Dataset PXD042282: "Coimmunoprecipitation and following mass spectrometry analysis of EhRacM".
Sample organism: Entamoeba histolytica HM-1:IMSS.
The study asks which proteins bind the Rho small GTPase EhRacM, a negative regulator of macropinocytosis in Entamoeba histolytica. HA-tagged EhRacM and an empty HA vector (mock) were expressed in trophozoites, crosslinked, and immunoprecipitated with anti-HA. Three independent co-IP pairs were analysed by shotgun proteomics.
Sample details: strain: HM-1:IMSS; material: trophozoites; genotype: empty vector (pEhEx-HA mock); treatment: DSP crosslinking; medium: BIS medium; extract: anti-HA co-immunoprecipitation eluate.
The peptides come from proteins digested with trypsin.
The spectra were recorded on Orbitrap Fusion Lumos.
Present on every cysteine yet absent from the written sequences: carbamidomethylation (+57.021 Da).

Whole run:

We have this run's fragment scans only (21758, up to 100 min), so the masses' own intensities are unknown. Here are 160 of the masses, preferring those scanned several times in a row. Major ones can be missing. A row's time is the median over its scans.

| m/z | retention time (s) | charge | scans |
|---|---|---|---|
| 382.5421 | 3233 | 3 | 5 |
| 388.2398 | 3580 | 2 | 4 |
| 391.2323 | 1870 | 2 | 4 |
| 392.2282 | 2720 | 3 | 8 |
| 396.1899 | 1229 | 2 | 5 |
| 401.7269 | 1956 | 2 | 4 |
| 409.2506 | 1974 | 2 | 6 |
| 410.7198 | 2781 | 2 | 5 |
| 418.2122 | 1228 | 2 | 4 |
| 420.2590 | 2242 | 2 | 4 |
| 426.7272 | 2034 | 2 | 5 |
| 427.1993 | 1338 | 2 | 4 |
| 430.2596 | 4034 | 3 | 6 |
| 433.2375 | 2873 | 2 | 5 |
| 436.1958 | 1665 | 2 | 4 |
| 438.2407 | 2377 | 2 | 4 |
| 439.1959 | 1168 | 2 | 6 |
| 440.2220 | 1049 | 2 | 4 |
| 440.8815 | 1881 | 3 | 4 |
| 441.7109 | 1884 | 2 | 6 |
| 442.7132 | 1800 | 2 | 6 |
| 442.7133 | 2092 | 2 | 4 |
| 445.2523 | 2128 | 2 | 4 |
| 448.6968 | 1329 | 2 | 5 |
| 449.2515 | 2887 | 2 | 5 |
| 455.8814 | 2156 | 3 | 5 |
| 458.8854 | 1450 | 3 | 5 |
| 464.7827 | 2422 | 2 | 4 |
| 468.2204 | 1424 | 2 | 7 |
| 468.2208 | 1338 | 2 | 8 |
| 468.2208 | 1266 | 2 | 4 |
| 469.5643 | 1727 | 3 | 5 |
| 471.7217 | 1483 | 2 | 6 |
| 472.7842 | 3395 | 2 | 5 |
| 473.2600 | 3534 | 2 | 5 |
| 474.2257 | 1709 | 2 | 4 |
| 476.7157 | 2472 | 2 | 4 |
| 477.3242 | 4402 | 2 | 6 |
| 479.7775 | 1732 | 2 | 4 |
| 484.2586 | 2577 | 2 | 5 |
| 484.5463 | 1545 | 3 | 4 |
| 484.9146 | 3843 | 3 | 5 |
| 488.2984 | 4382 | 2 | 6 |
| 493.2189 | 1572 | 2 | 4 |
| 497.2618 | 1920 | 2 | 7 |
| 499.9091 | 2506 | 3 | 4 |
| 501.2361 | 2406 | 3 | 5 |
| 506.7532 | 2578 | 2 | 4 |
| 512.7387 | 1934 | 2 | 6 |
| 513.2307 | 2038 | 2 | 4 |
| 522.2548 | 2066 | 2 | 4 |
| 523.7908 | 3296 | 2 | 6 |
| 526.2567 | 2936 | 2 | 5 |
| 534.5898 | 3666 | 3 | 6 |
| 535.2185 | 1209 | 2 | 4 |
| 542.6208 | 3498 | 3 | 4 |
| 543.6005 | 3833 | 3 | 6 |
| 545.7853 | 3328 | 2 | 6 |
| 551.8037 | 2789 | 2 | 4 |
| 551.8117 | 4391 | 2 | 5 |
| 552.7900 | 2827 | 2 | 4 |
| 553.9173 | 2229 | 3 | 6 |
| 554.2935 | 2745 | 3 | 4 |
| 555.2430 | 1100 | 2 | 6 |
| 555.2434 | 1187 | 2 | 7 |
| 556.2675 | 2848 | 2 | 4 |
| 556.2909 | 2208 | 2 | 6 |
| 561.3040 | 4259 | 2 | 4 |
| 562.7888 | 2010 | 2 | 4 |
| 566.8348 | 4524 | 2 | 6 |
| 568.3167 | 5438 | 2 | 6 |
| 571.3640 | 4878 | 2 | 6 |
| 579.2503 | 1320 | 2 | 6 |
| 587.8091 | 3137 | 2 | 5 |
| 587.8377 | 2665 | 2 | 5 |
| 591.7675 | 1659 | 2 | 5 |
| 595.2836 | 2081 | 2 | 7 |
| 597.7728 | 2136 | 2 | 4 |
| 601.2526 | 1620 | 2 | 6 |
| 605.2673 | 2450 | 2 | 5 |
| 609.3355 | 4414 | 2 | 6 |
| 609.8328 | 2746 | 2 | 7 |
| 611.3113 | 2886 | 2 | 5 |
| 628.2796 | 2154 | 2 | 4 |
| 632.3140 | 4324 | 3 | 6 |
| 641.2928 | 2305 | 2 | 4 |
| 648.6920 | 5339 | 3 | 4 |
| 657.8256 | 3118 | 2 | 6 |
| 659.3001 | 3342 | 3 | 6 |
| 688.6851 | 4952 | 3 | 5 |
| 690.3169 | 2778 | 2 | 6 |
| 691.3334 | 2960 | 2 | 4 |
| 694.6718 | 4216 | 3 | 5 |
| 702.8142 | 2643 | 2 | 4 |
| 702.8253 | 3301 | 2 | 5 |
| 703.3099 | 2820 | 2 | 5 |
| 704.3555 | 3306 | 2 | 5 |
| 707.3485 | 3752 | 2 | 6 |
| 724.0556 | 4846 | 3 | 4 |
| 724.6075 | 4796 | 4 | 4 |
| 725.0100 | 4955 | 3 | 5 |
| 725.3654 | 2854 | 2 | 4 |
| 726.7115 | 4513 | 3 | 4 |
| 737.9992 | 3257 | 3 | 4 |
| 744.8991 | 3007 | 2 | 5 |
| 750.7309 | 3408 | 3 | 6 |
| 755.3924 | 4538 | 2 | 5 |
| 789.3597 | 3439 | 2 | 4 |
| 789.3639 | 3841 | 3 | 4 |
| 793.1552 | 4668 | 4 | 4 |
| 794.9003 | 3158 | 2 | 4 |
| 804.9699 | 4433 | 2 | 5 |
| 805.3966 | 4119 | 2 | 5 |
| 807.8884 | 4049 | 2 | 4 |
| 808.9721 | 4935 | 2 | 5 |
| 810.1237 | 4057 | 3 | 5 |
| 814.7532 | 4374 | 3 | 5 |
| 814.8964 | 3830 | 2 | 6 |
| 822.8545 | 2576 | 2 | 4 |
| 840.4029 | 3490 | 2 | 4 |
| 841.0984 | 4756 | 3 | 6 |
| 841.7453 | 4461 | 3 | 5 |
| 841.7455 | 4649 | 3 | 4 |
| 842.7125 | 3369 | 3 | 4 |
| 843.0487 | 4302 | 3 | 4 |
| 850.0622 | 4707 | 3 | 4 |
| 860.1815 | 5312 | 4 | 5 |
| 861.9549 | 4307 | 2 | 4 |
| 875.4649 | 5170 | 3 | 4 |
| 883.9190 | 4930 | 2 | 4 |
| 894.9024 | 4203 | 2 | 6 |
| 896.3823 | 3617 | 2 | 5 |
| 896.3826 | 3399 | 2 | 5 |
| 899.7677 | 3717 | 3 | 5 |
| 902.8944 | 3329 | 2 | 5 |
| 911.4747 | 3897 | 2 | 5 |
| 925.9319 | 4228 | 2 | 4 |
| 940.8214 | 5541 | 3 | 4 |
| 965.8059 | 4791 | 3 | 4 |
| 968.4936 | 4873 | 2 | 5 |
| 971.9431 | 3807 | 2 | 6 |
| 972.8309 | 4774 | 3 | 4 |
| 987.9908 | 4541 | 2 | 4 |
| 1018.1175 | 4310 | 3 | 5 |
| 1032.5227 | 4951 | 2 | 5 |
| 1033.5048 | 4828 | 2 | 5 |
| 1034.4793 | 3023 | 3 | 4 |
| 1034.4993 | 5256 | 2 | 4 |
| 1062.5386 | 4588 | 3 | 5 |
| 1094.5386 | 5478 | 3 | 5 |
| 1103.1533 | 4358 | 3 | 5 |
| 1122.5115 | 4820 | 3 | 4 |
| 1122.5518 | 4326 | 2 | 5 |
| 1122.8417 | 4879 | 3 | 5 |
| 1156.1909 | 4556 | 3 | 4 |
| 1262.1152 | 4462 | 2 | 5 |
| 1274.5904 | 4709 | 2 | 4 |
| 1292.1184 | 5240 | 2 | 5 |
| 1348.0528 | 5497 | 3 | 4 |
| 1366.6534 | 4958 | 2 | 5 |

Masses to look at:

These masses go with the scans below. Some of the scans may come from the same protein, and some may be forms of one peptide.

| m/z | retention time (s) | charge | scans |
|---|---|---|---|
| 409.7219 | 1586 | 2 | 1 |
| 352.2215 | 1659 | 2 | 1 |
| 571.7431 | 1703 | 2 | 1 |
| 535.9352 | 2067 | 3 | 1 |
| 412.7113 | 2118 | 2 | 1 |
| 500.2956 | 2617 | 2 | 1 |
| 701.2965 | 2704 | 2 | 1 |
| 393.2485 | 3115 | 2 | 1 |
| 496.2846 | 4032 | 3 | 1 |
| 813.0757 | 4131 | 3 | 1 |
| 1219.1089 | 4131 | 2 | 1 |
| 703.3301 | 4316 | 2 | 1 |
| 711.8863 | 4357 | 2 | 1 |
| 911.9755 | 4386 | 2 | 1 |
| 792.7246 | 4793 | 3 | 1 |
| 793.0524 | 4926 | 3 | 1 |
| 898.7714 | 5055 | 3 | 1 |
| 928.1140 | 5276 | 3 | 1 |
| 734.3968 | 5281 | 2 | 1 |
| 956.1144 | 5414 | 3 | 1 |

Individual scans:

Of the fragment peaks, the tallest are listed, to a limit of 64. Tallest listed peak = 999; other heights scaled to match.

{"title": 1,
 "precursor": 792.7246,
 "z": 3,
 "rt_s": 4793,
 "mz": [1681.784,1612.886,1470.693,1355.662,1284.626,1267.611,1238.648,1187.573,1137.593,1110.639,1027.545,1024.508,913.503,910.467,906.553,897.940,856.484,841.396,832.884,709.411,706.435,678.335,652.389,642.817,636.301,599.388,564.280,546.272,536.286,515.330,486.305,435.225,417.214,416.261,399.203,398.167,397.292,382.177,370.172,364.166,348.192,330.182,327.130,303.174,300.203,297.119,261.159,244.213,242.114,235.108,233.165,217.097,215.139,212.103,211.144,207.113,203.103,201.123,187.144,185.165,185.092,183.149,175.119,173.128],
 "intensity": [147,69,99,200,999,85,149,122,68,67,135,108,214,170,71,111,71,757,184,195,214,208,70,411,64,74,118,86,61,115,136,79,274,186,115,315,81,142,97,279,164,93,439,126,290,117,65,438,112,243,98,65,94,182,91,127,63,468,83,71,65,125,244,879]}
First choice: SIFSFLPNDAPCNGFGHVLQR (near certain, 99%)
Source protein: Copine, putative (EHI_140260, C4M474)
Fragment matches: {"175.119": "y1", "303.174": "y2", "416.261": "y3", "515.330": "y4", "652.389": "y5", "709.411": "y6", "856.484": "y7", "913.503": "y8", "1027.545": "y9", "1187.573": "y10", "1284.626": "y11", "642.817": "y11 2+", "1355.662": "y12", "678.335": "y12 2+", "1470.693": "y13", "1681.784": "y15", "841.396": "y15 2+", "897.940": "y16 2+", "201.123": "b2", "348.192": "b3", "435.225": "b4", "1267.611": "y11-NH3", "832.884": "y15-NH3 2+", "330.182": "b3-H2O", "417.214": "b4-H2O", "564.280": "b5-H2O", "173.128": "a2", "183.149": "internal LP-CO", "207.113": "internal FS-CO", "211.144": "internal LP", "212.103": "internal PN", "217.097": "internal FS-H2O", "233.165": "internal IF-CO", "235.108": "internal FS", "261.159": "internal IF", "327.130": "internal PND", "364.166": "internal FSF-H2O", "382.177": "internal FSF", "398.167": "internal PNDA"}

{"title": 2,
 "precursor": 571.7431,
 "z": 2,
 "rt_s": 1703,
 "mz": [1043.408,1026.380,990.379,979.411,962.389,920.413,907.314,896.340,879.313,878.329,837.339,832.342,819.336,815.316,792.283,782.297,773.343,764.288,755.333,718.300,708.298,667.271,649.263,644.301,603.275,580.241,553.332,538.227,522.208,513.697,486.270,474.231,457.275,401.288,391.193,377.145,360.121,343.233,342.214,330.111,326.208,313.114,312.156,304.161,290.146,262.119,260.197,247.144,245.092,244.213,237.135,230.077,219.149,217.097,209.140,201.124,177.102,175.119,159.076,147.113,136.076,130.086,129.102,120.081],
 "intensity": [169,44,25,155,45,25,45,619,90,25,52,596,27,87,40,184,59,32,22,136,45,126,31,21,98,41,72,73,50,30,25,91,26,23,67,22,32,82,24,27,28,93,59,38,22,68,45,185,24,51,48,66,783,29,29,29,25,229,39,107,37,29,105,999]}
First choice: VFNDEM(+15.99)TDR (near certain, 99%)
Source protein: Type A flavoprotein, putative (EHI_064530, C4M0C2)
Fragment matches: {"175.119": "y1", "290.146": "y2", "391.193": "y3", "538.227": "y4", "667.271": "y5", "782.297": "y6", "896.340": "y7", "1043.408": "y8", "522.208": "y8 2+", "247.144": "b2", "474.231": "y4-CH4SO", "603.275": "y5-CH4SO", "649.263": "y5-H2O", "718.300": "y6-CH4SO", "764.288": "y6-H2O", "832.342": "y7-CH4SO", "878.329": "y7-H2O", "879.313": "y7-NH3", "979.411": "y8-CH4SO", "1026.380": "y8-NH3", "513.697": "y8-NH3 2+", "219.149": "a2", "230.077": "internal ND", "262.119": "internal FN", "377.145": "internal FND", "120.081": "F immonium"}

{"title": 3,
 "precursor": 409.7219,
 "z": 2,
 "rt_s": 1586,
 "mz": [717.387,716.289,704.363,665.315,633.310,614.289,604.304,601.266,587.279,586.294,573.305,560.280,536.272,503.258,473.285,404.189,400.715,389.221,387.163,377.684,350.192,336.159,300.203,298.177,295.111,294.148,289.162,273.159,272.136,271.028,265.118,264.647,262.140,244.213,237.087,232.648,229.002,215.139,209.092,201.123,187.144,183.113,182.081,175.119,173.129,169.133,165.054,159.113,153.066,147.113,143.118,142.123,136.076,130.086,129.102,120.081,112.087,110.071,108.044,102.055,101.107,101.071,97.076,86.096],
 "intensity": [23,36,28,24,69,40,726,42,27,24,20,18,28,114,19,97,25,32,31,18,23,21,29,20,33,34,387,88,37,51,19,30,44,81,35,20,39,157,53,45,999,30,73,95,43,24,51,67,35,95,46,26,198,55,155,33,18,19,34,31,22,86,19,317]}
First choice: TLTVDNR (near certain, 99%)
Source protein: small monomeric GTPase (EHI_124520, B1N354)
Fragment matches: {"175.119": "y1", "289.162": "y2", "404.189": "y3", "503.258": "y4", "604.304": "y5", "717.387": "y6", "215.139": "b2", "272.136": "y2-NH3", "387.163": "y3-NH3", "586.294": "y5-H2O", "587.279": "y5-NH3", "350.192": "y6-H2O 2+", "298.177": "b3-H2O", "187.144": "a2", "400.715": "p-H2O 2+", "173.129": "internal TV-CO", "183.113": "internal TV-H2O", "201.123": "internal TV", "86.096": "L/I immonium", "112.087": "R-NH3 immonium"}

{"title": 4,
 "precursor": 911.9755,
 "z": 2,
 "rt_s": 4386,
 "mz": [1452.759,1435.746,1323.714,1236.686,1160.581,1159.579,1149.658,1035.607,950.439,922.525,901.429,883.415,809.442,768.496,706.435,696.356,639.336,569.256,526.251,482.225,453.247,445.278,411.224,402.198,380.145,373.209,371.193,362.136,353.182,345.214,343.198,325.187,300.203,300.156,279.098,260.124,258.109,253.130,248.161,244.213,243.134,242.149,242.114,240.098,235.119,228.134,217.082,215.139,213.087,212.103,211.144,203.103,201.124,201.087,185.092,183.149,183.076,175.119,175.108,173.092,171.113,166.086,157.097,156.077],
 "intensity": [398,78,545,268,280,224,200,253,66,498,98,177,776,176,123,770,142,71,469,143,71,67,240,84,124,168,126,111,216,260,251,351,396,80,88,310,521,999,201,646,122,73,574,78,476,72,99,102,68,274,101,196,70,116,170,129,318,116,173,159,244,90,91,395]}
First choice: EAGLESSNLILGIDYTK (near certain, 99%)
Source protein: Copine, putative (EHI_140260, C4M474)
Fragment matches: {"248.161": "y2", "411.224": "y3", "526.251": "y4", "639.336": "y5", "696.356": "y6", "809.442": "y7", "922.525": "y8", "1035.607": "y9", "1149.658": "y10", "1236.686": "y11", "1323.714": "y12", "1452.759": "y13", "201.087": "b2", "258.109": "b3", "371.193": "b4", "901.429": "b9", "183.076": "b2-H2O", "240.098": "b3-H2O", "353.182": "b4-H2O", "482.225": "b5-H2O", "569.256": "b6-H2O", "883.415": "b9-H2O", "173.092": "a2", "343.198": "a4", "171.113": "internal GL", "215.139": "internal LE-CO", "217.082": "internal ES", "228.134": "internal NL", "242.149": "internal AGL", "243.134": "internal LE", "279.098": "internal DY", "300.156": "internal GLE", "362.136": "internal DYT-H2O", "380.145": "internal DYT", "402.198": "internal SSNL"}

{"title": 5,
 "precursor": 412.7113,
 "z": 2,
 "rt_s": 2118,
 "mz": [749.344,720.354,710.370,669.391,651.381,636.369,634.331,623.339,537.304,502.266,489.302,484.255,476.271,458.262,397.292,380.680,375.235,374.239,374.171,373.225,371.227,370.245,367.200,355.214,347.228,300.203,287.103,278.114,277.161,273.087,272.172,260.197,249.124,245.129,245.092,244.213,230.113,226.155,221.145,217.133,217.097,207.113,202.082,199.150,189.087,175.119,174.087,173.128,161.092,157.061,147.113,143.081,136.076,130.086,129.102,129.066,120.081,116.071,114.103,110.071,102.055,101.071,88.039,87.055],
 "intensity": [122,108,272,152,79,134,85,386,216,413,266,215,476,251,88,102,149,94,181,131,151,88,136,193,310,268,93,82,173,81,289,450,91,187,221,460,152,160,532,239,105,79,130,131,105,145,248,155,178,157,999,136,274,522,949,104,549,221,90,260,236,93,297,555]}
First choice: NSFESIK (near certain, 99%)
Source protein: small monomeric GTPase (EHI_124520, B1N354)
Fragment matches: {"147.113": "y1", "260.197": "y2", "347.228": "y3", "476.271": "y4", "623.339": "y5", "710.370": "y6", "202.082": "b2", "129.102": "y1-H2O", "130.086": "y1-NH3", "458.262": "y4-H2O", "87.055": "a1", "174.087": "a2", "102.055": "E immonium", "120.081": "F immonium"}

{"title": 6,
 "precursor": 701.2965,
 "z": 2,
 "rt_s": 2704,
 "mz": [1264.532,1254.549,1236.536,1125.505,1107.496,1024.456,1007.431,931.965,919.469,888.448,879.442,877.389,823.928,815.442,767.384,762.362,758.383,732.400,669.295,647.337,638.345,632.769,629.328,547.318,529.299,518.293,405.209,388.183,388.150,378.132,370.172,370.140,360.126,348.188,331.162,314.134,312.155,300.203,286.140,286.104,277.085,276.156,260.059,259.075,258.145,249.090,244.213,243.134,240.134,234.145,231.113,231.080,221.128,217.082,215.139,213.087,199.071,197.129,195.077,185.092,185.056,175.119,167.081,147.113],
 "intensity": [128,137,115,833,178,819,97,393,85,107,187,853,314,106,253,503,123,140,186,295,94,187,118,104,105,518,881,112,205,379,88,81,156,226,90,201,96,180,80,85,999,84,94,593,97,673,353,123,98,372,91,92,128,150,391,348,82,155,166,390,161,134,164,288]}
First choice: M(+15.99)ETFDDELGNSK (near certain, 99%)
Source protein: Copine, putative (EHI_140260, C4M474)
Fragment matches: {"147.113": "y1", "234.145": "y2", "348.188": "y3", "405.209": "y4", "518.293": "y5", "647.337": "y6", "762.362": "y7", "877.389": "y8", "1024.456": "y9", "1125.505": "y10", "1254.549": "y11", "277.085": "b2", "378.132": "b3", "331.162": "y3-NH3", "388.183": "y4-NH3", "629.328": "y6-H2O", "1007.431": "y9-NH3", "1107.496": "y10-H2O", "1236.536": "y11-H2O", "213.087": "b2-CH4SO", "259.075": "b2-H2O", "314.134": "b3-CH4SO", "360.126": "b3-H2O", "249.090": "a2", "669.295": "p-CH4SO 2+", "215.139": "internal EL-CO", "243.134": "internal EL"}

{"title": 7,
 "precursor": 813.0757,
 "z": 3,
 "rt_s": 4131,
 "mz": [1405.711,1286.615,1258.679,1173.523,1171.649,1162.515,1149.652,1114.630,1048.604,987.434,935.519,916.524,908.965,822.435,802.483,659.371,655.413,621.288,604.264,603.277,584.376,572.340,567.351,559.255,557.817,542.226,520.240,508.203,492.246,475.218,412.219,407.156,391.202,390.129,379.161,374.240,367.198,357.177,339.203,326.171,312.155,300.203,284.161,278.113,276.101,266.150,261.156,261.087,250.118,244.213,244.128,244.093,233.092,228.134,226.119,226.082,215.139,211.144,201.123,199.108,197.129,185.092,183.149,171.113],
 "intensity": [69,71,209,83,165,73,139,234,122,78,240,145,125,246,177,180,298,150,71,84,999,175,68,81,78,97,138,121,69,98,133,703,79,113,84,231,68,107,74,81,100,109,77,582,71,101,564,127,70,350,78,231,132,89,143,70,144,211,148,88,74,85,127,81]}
First choice: YNEITPSVQM(+15.99)SGPTNFAPLINK (near certain, 99%)
Source protein: Copine, putative (EHI_140260, C4M474)
Fragment matches: {"261.156": "y2", "374.240": "y3", "584.376": "y5", "655.413": "y6", "802.483": "y7", "916.524": "y8", "1114.630": "y10", "557.817": "y10 2+", "1171.649": "y11", "1258.679": "y12", "1405.711": "y13", "908.965": "y17 2+", "278.113": "b2", "407.156": "b3", "520.240": "b4", "621.288": "b5", "244.128": "y2-NH3", "567.351": "y5-NH3", "261.087": "b2-NH3", "390.129": "b3-NH3", "603.277": "b5-H2O", "604.264": "b5-NH3", "1162.515": "b10-NH3", "250.118": "a2", "379.161": "a3", "492.246": "a4", "171.113": "internal TP-CO", "183.149": "internal PL-CO", "185.092": "internal PS", "197.129": "internal IT-H2O", "199.108": "internal TP", "211.144": "internal PL", "215.139": "internal IT", "226.082": "internal NE-H2O", "228.134": "internal VQ", "244.093": "internal NE", "266.150": "internal PSV-H2O", "276.101": "internal QM(+15.99)", "284.161": "internal PSV", "357.177": "internal NEI", "412.219": "internal PSVQ", "559.255": "internal PSVQM(+15.99)"}

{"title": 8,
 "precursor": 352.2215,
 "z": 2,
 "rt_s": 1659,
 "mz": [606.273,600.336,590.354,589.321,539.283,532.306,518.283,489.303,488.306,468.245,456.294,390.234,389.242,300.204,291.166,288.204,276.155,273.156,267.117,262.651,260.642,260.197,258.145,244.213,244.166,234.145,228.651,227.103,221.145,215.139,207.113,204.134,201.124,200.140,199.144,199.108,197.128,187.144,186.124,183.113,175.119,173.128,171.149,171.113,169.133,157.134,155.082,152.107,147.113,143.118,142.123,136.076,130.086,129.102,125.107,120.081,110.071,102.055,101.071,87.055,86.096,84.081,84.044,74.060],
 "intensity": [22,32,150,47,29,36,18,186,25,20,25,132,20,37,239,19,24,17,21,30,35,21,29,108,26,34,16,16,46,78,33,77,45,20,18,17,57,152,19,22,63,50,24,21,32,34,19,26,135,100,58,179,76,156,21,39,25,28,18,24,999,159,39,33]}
First choice: LTVVSGK (near certain, 99%)
Source protein: C2 domain containing protein (EHI_118130, C4LYZ7)
Fragment matches: {"147.113": "y1", "204.134": "y2", "291.166": "y3", "390.234": "y4", "489.303": "y5", "590.354": "y6", "215.139": "b2", "129.102": "y1-H2O", "130.086": "y1-NH3", "186.124": "y2-H2O", "273.156": "y3-H2O", "197.128": "b2-H2O", "187.144": "a2", "171.149": "internal VV-CO", "173.128": "internal TV-CO", "183.113": "internal TV-H2O", "199.144": "internal VV", "201.124": "internal TV", "74.060": "T immonium", "84.081": "K-NH3 immonium", "86.096": "L/I immonium"}

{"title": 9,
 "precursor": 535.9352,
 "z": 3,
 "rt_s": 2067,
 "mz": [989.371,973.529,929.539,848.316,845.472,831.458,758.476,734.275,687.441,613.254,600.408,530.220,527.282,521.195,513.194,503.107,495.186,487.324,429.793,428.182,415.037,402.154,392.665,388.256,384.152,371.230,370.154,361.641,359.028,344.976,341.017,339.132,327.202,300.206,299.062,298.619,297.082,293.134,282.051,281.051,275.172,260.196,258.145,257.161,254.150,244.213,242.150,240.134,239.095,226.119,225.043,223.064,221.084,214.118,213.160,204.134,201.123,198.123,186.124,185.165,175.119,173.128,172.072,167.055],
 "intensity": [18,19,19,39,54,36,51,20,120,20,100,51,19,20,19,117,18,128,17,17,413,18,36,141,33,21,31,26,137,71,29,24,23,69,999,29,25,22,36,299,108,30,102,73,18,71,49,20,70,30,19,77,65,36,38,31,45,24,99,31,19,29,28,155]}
First choice: GKDDNM(+15.99)GNASLVIQK (near certain, 99%)
Source protein: C2 domain containing protein (EHI_118130, C4LYZ7)
Fragment matches: {"275.172": "y2", "388.256": "y3", "487.324": "y4", "600.408": "y5", "687.441": "y6", "758.476": "y7", "929.539": "y9", "186.124": "b2", "530.220": "b5", "339.132": "b6 2+", "734.275": "b7", "848.316": "b8", "257.161": "y2-H2O", "258.145": "y2-NH3", "371.230": "y3-NH3", "513.194": "b5-NH3", "613.254": "b6-CH4SO", "989.371": "b10-NH3", "495.186": "b10-NH3 2+"}

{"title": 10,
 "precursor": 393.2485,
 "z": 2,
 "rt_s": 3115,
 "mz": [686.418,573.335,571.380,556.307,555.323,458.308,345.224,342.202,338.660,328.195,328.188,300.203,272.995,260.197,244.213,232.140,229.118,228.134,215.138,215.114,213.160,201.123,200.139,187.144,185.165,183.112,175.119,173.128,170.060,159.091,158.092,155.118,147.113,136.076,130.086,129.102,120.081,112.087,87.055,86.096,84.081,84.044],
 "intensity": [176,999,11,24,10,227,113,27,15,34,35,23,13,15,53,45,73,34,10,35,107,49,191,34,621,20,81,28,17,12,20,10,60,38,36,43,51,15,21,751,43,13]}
First choice: VIDIIGR (near certain, 99%)
Source protein: Copine, putative (EHI_140260, C4M474)
Fragment matches: {"175.119": "y1", "232.140": "y2", "345.224": "y3", "458.308": "y4", "573.335": "y5", "686.418": "y6", "213.160": "b2", "328.188": "b3", "158.092": "y1-NH3", "215.114": "y2-NH3", "328.195": "y3-NH3", "555.323": "y5-H2O", "556.307": "y5-NH3", "185.165": "a2", "201.123": "internal ID-CO", "229.118": "internal ID", "342.202": "internal IDI", "86.096": "L/I immonium", "112.087": "R-NH3 immonium"}

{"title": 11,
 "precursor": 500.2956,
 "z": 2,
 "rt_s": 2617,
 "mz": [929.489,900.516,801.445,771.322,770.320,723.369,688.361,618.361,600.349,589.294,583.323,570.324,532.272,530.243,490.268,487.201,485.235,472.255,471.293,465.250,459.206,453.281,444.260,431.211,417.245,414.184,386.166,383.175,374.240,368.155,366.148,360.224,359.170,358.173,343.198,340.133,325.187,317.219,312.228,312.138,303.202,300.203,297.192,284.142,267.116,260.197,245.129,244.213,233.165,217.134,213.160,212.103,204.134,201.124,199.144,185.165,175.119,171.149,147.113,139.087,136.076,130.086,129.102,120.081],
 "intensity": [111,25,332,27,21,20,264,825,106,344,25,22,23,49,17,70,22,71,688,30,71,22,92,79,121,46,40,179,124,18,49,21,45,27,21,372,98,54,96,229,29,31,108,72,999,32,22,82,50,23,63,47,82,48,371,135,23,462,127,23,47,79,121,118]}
First choice: VVLVGDGGVGK (near certain, 99%)
Source protein: small monomeric GTPase (EHI_124520, B1N354)
Fragment matches: {"147.113": "y1", "204.134": "y2", "303.202": "y3", "360.224": "y4", "417.245": "y5", "532.272": "y6", "589.294": "y7", "688.361": "y8", "801.445": "y9", "900.516": "y10", "199.144": "b2", "312.228": "b3", "129.102": "y1-H2O", "130.086": "y1-NH3", "343.198": "y4-NH3", "171.149": "a2"}

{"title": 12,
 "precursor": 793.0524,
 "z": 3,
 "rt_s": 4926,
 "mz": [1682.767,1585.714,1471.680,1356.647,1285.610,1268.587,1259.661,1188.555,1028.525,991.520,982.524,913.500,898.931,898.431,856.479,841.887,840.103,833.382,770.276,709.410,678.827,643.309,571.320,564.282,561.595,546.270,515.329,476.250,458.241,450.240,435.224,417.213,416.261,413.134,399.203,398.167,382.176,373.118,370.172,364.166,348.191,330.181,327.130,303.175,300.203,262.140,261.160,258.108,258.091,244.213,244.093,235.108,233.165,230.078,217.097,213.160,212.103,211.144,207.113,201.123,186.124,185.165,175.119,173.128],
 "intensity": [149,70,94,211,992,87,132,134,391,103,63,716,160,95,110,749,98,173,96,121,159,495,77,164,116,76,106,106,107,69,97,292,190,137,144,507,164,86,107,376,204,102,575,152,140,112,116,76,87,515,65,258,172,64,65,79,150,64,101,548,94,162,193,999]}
Relative to scan 1, the neutral mass is about 0.98 Da heavier. The peaks in common include that scan's b4, y1, y2, y3, y4, y6, y7 and y8. Shifted by that mass, divided by the ion's charge: scan 1's y9 to 1028.525, y10 to 1188.555, y11 to 1285.610, y11 2+ to 643.309, y12 to 1356.647.
First choice: SIFSFLPNDAPCN(+0.98)GFGHVLQR (near certain, 99%)
Source protein: Copine, putative (EHI_140260, C4M474)
Fragment matches: {"175.119": "y1", "303.175": "y2", "416.261": "y3", "515.329": "y4", "709.410": "y6", "856.479": "y7", "913.500": "y8", "1028.525": "y9", "1188.555": "y10", "1285.610": "y11", "643.309": "y11 2+", "1356.647": "y12", "678.827": "y12 2+", "1471.680": "y13", "1585.714": "y14", "1682.767": "y15", "841.887": "y15 2+", "898.431": "y16 2+", "201.123": "b2", "348.191": "b3", "435.224": "b4", "1268.587": "y11-NH3", "833.382": "y15-NH3 2+", "330.181": "b3-H2O", "417.213": "b4-H2O", "564.282": "b5-H2O", "173.128": "a2", "185.165": "internal VL-CO", "207.113": "internal FS-CO", "211.144": "internal LP", "212.103": "internal PN", "213.160": "internal VL", "217.097": "internal FS-H2O", "230.078": "internal ND", "233.165": "internal IF-CO", "235.108": "internal FS", "258.091": "internal PC", "261.160": "internal IF", "327.130": "internal PND", "364.166": "internal FSF-H2O", "373.118": "internal PCN(+0.98)", "382.176": "internal FSF", "398.167": "internal PNDA", "898.931": "y16 2+ iso1"}

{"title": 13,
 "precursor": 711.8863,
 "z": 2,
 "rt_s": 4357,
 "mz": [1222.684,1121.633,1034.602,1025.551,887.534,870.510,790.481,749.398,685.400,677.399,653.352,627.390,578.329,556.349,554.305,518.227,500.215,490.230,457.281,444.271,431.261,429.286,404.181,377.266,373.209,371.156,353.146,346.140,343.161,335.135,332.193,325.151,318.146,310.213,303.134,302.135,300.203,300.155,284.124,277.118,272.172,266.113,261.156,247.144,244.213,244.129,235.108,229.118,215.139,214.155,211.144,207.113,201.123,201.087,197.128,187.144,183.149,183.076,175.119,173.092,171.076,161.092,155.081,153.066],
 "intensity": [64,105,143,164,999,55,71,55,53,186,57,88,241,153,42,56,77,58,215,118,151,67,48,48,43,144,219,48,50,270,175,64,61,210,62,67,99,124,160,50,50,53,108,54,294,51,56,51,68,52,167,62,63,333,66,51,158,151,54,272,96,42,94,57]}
First choice: EATSFPIVFVANK (near certain, 99%)
Source protein: small monomeric GTPase (EHI_124520, B1N354)
Fragment matches: {"261.156": "y2", "332.193": "y3", "431.261": "y4", "578.329": "y5", "677.399": "y6", "790.481": "y7", "887.534": "y8", "444.271": "y8 2+", "1034.602": "y9", "1121.633": "y10", "1222.684": "y11", "201.087": "b2", "302.135": "b3", "244.129": "y2-NH3", "870.510": "y8-NH3", "183.076": "b2-H2O", "284.124": "b3-H2O", "371.156": "b4-H2O", "518.227": "b5-H2O", "173.092": "a2", "183.149": "internal PI-CO", "207.113": "internal SF-CO", "211.144": "internal PI", "235.108": "internal SF", "247.144": "internal VF", "310.213": "internal PIV", "457.281": "internal FPIV", "556.349": "internal PIVFV", "627.390": "internal PIVFVA"}

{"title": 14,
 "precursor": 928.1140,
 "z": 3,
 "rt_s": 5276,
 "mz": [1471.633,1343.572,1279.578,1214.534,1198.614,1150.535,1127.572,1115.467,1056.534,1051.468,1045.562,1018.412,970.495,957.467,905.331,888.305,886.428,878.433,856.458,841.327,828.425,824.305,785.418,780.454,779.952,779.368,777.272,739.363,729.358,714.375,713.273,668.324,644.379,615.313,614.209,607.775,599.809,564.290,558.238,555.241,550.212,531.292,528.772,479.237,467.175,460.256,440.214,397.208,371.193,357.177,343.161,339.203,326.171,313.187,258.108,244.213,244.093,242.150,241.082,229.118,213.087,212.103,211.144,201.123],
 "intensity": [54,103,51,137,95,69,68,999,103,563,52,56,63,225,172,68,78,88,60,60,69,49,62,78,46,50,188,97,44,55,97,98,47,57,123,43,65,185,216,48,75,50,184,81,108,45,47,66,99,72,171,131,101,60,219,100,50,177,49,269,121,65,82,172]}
First choice: VENPDIAFAVAALQEVPIQYM(+15.99)CCK (near certain, 99%)
Source protein: Copine, putative (EHI_140260, C4M474)
Fragment matches: {"467.175": "y3", "614.209": "y4", "777.272": "y5", "905.331": "y6", "1018.412": "y7", "1115.467": "y8", "558.238": "y8 2+", "1214.534": "y9", "607.775": "y9 2+", "1343.572": "y10", "1471.633": "y11", "229.118": "b2", "343.161": "b3", "440.214": "b4", "555.241": "b5", "668.324": "b6", "739.363": "b7", "886.428": "b8", "957.467": "b9", "1056.534": "b10", "1127.572": "b11", "1198.614": "b12", "550.212": "y4-CH4SO", "713.273": "y5-CH4SO", "841.327": "y6-CH4SO", "888.305": "y6-NH3", "1051.468": "y8-CH4SO", "1150.535": "y9-CH4SO", "1279.578": "y10-CH4SO", "201.123": "a2", "211.144": "internal PI", "212.103": "internal NP", "213.087": "internal PD", "242.150": "internal LQ", "244.093": "internal EN", "258.108": "internal QE", "313.187": "internal ALQ", "326.171": "internal PDI", "339.203": "internal PIQ", "357.177": "internal QEV", "371.193": "internal LQE", "397.208": "internal PDIA", "615.313": "internal PDIAFA"}

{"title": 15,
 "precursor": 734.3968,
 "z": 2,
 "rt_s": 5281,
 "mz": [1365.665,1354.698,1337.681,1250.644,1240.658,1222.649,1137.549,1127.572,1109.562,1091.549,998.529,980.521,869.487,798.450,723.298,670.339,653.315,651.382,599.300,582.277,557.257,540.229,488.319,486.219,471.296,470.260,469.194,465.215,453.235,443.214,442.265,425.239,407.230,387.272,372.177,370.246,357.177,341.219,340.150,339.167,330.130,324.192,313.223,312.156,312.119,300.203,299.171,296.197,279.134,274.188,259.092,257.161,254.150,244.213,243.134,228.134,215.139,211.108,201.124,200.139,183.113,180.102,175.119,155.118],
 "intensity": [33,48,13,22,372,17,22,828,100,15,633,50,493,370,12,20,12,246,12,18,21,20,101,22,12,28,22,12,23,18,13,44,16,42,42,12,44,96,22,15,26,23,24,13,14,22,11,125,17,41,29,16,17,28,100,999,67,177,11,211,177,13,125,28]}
First choice: LNIEEAFYTLVR (near certain, 99%)
Source protein: small monomeric GTPase (EHI_124520, B1N354)
Fragment matches: {"175.119": "y1", "274.188": "y2", "387.272": "y3", "488.319": "y4", "651.382": "y5", "798.450": "y6", "869.487": "y7", "998.529": "y8", "1127.572": "y9", "1240.658": "y10", "1354.698": "y11", "228.134": "b2", "341.219": "b3", "470.260": "b4", "599.300": "b5", "670.339": "b6", "257.161": "y2-NH3", "370.246": "y3-NH3", "471.296": "y4-NH3", "980.521": "y8-H2O", "1109.562": "y9-H2O", "1222.649": "y10-H2O", "1337.681": "y11-NH3", "211.108": "b2-NH3", "324.192": "b3-NH3", "453.235": "b4-NH3", "582.277": "b5-NH3", "653.315": "b6-NH3", "200.139": "a2", "313.223": "a3", "442.265": "a4", "215.139": "internal TL", "243.134": "internal IE", "259.092": "internal EE", "312.119": "internal EEA-H2O", "330.130": "internal EEA", "339.167": "internal NIE-H2O", "357.177": "internal NIE", "372.177": "internal IEE", "443.214": "internal IEEA", "486.219": "internal NIEE"}

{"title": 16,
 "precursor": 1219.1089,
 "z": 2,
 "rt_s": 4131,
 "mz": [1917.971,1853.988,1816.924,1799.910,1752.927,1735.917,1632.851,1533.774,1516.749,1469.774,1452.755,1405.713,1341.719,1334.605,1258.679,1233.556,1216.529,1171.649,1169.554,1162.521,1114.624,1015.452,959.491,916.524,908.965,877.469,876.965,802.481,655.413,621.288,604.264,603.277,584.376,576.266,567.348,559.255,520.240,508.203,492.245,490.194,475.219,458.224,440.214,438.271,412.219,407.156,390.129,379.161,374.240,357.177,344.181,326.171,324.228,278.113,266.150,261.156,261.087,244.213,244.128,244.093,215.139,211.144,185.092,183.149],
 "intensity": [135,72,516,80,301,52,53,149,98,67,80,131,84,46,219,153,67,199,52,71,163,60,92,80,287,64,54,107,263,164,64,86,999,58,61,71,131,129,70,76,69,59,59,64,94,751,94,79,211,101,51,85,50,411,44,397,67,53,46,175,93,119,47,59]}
Same neutral mass as scan 7, in a different charge state and at about the same time. Shared peaks include that scan's y6, y7, y8, y10, y11, y12, y13 and y17 2+.
First choice: YNEITPSVQM(+15.99)SGPTNFAPLINK (near certain, 99%)
Source protein: Copine, putative (EHI_140260, C4M474)
Fragment matches: {"261.156": "y2", "374.240": "y3", "584.376": "y5", "655.413": "y6", "802.481": "y7", "916.524": "y8", "1114.624": "y10", "1171.649": "y11", "1258.679": "y12", "1405.713": "y13", "1533.774": "y14", "1632.851": "y15", "1816.924": "y17", "908.965": "y17 2+", "1917.971": "y18", "959.491": "y18 2+", "278.113": "b2", "407.156": "b3", "520.240": "b4", "621.288": "b5", "244.128": "y2-NH3", "567.348": "y5-NH3", "1341.719": "y13-CH4SO", "1469.774": "y14-CH4SO", "1516.749": "y14-NH3", "1752.927": "y17-CH4SO", "1799.910": "y17-NH3", "876.965": "y17-CH4SO 2+", "261.087": "b2-NH3", "390.129": "b3-NH3", "603.277": "b5-H2O", "604.264": "b5-NH3", "379.161": "a3", "492.245": "a4", "183.149": "internal PL-CO", "185.092": "internal PS", "211.144": "internal PL", "215.139": "internal IT", "244.093": "internal NE", "324.228": "internal PLI", "326.171": "internal EIT-H2O", "344.181": "internal EIT", "357.177": "internal NEI", "412.219": "internal PSVQ", "438.271": "internal PLIN", "458.224": "internal NEIT", "559.255": "internal PSVQM(+15.99)", "877.469": "y17-CH4SO 2+ iso1"}

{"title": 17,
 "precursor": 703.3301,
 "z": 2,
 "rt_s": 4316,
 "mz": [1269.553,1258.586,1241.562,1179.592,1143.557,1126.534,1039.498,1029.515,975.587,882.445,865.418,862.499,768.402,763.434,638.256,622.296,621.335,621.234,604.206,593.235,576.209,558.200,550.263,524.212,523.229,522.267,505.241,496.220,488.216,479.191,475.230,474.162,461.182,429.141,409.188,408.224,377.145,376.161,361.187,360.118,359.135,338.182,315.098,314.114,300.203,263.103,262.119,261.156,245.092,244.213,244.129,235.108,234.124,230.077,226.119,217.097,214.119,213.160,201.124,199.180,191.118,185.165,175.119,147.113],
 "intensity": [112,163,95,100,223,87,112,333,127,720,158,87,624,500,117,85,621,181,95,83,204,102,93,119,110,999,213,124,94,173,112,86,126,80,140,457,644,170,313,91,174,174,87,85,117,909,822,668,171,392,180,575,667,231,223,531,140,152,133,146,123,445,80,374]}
First choice: FDNFNFVNFNK (near certain, 99%)
Source protein: Copine, putative (EHI_140260, C4M474)
Fragment matches: {"147.113": "y1", "261.156": "y2", "408.224": "y3", "522.267": "y4", "621.335": "y5", "768.402": "y6", "882.445": "y7", "1029.515": "y8", "1143.557": "y9", "1258.586": "y10", "263.103": "b2", "377.145": "b3", "524.212": "b4", "638.256": "b5", "244.129": "y2-NH3", "505.241": "y4-NH3", "865.418": "y7-NH3", "1126.534": "y9-NH3", "1241.562": "y10-NH3", "245.092": "b2-H2O", "359.135": "b3-H2O", "360.118": "b3-NH3", "621.234": "b5-NH3", "235.108": "a2", "496.220": "a4", "214.119": "internal VN", "230.077": "internal DN", "234.124": "internal NF-CO", "262.119": "internal NF", "361.187": "internal NFV", "376.161": "internal NFN", "409.188": "internal FNF", "475.230": "internal NFVN", "523.229": "internal NFNF"}

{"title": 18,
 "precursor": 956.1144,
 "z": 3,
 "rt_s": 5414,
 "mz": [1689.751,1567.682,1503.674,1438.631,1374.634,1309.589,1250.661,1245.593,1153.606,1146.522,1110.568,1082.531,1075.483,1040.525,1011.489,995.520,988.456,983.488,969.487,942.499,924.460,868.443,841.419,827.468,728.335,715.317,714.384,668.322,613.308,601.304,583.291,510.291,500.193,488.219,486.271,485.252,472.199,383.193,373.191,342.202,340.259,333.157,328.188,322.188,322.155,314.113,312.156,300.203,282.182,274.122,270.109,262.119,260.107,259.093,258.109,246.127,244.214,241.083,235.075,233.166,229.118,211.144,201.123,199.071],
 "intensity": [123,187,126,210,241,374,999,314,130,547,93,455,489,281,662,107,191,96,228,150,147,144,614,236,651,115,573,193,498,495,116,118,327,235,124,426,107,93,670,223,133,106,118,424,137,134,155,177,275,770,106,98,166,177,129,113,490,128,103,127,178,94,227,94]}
First choice: ICVLDILDTAGQEEYASM(+15.99)LDQYFR (near certain, 99%)
Source protein: small monomeric GTPase (EHI_124520, B1N354)
Fragment matches: {"322.188": "y2", "485.252": "y3", "613.308": "y4", "728.335": "y5", "841.419": "y6", "988.456": "y7", "1075.483": "y8", "1146.522": "y9", "1309.589": "y10", "1438.631": "y11", "1567.682": "y12", "274.122": "b2", "373.191": "b3", "486.271": "b4", "601.304": "b5", "714.384": "b6", "827.468": "b7", "942.499": "b8", "924.460": "y7-CH4SO", "1011.489": "y8-CH4SO", "1082.531": "y9-CH4SO", "1245.593": "y10-CH4SO", "1374.634": "y11-CH4SO", "1503.674": "y12-CH4SO", "583.291": "b5-H2O", "1153.606": "b11-H2O", "246.127": "a2", "201.123": "internal LD-CO", "229.118": "internal LD", "235.075": "internal SM(+15.99)", "241.083": "internal EE-H2O", "258.109": "internal QE", "259.093": "internal EE", "260.107": "internal CV", "328.188": "internal VLD", "342.202": "internal LDI", "488.219": "internal CVLD"}

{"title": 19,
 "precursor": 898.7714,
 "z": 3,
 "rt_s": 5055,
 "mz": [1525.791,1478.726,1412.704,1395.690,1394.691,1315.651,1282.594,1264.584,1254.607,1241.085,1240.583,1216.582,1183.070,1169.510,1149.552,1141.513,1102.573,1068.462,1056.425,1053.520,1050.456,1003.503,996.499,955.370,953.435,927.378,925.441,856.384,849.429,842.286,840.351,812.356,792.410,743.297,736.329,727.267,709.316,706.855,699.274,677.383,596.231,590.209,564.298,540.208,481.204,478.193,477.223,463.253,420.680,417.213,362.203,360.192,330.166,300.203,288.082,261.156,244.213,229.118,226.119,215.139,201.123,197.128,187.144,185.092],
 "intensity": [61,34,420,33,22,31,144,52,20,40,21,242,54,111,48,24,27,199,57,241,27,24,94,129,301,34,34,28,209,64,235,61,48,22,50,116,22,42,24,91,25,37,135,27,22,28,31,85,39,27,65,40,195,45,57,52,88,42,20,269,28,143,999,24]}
First choice: TLDPFDDDHLIPVYGFGDITTTNK (near certain, 99%)
Source protein: Copine, putative (EHI_140260, C4M474)
Fragment matches: {"261.156": "y2", "362.203": "y3", "463.253": "y4", "564.298": "y5", "677.383": "y6", "792.410": "y7", "849.429": "y8", "996.499": "y9", "1053.520": "y10", "1216.582": "y11", "1315.651": "y12", "1412.704": "y13", "706.855": "y13 2+", "1525.791": "y14", "1003.503": "y18 2+", "1183.070": "y21 2+", "1240.583": "y22 2+", "215.139": "b2", "330.166": "b3", "1056.425": "b9", "1169.510": "b10", "1282.594": "b11", "1478.726": "b13", "1394.691": "y13-H2O", "1395.690": "y13-NH3", "197.128": "b2-H2O", "1264.584": "b11-H2O", "187.144": "a2", "1141.513": "a10", "1254.607": "a11", "201.123": "internal LD-CO", "229.118": "internal LD", "360.192": "internal PVY", "417.213": "internal PVYG", "481.204": "internal DDHL", "590.209": "internal PFDDD", "727.267": "internal PFDDDH", "1241.085": "y22 2+ iso1"}

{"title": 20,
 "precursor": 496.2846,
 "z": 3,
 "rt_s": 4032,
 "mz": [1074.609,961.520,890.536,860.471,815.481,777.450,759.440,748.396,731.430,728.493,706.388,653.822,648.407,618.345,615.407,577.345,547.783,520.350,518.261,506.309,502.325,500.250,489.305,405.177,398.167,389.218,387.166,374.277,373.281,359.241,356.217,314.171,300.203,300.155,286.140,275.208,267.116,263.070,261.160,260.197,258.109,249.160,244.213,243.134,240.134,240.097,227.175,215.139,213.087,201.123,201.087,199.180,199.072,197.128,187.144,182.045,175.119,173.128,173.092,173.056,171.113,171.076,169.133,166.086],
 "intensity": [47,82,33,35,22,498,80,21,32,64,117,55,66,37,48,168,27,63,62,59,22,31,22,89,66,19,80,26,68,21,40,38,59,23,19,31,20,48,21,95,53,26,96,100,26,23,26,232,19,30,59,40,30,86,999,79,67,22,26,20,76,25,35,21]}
First choice: VAELLTELEDVKK (very likely, 90%)
Source protein: Uncharacterized protein (EHI_103580, C4LVK2)
Fragment matches: {"275.208": "y2", "374.277": "y3", "489.305": "y4", "618.345": "y5", "731.430": "y6", "860.471": "y7", "961.520": "y8", "1074.609": "y9", "171.113": "b2", "300.155": "b3"}
Likely co-fragmented peptide: TIEQFLLK, charge 2, m/z 496.30; its peaks: b2 215.139, y2 260.197, y3 373.281, y4 520.350, y5 648.407, y6 777.450, y7 890.536

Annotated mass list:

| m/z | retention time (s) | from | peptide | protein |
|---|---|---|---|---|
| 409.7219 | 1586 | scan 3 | TLTVDNR | small monomeric GTPase (B1N354) |
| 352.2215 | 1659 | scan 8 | LTVVSGK | C2 domain containing protein (C4LYZ7) |
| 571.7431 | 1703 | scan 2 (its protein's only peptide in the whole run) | VFNDEM(+15.99)TDR | Type A flavoprotein, putative (C4M0C2) (rests on one peptide) |
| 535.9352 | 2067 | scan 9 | GKDDNM(+15.99)GNASLVIQK | C2 domain containing protein (C4LYZ7) |
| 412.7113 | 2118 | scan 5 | NSFESIK | small monomeric GTPase (B1N354) |
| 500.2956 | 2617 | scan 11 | VVLVGDGGVGK | small monomeric GTPase (B1N354) |
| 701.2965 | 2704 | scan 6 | M(+15.99)ETFDDELGNSK | Copine, putative (C4M474) |
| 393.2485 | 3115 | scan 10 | VIDIIGR | Copine, putative (C4M474) |
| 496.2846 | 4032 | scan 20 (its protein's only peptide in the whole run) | VAELLTELEDVKK | Uncharacterized protein (C4LVK2) (rests on one peptide) |
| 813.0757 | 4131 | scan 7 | YNEITPSVQM(+15.99)SGPTNFAPLINK | Copine, putative (C4M474) |
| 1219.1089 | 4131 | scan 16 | YNEITPSVQM(+15.99)SGPTNFAPLINK | Copine, putative (C4M474) |
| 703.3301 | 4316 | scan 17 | FDNFNFVNFNK | Copine, putative (C4M474) |
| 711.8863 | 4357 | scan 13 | EATSFPIVFVANK | small monomeric GTPase (B1N354) |
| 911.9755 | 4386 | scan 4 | EAGLESSNLILGIDYTK | Copine, putative (C4M474) |
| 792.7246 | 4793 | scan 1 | SIFSFLPNDAPCNGFGHVLQR | Copine, putative (C4M474) |
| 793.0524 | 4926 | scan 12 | SIFSFLPNDAPCN(+0.98)GFGHVLQR | Copine, putative (C4M474) |
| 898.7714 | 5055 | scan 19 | TLDPFDDDHLIPVYGFGDITTTNK | Copine, putative (C4M474) |
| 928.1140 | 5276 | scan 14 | VENPDIAFAVAALQEVPIQYM(+15.99)CCK | Copine, putative (C4M474) |
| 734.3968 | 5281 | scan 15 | LNIEEAFYTLVR | small monomeric GTPase (B1N354) |
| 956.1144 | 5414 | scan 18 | ICVLDILDTAGQEEYASM(+15.99)LDQYFR | small monomeric GTPase (B1N354) |

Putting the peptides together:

- Scans 1, 4, 6, 7, 10, 12, 14, 16, 17 and 19: 8 peptides of Copine, putative (EHI_140260, C4M474). These scans cover residues 46-62, 93-166, 221-243 and 249-272 of its 277 residues.
- Scans 3, 5, 11, 13, 15 and 18: 6 peptides of small monomeric GTPase (EHI_124520, B1N354). These scans cover residues 13-23, 50-80, 95-101, 112-124 and 158-169 of its 200 residues.
- Scans 8 and 9: 2 peptides of C2 domain containing protein (EHI_118130, C4LYZ7). These scans cover residues 31-37 and 99-113 of its 389 residues.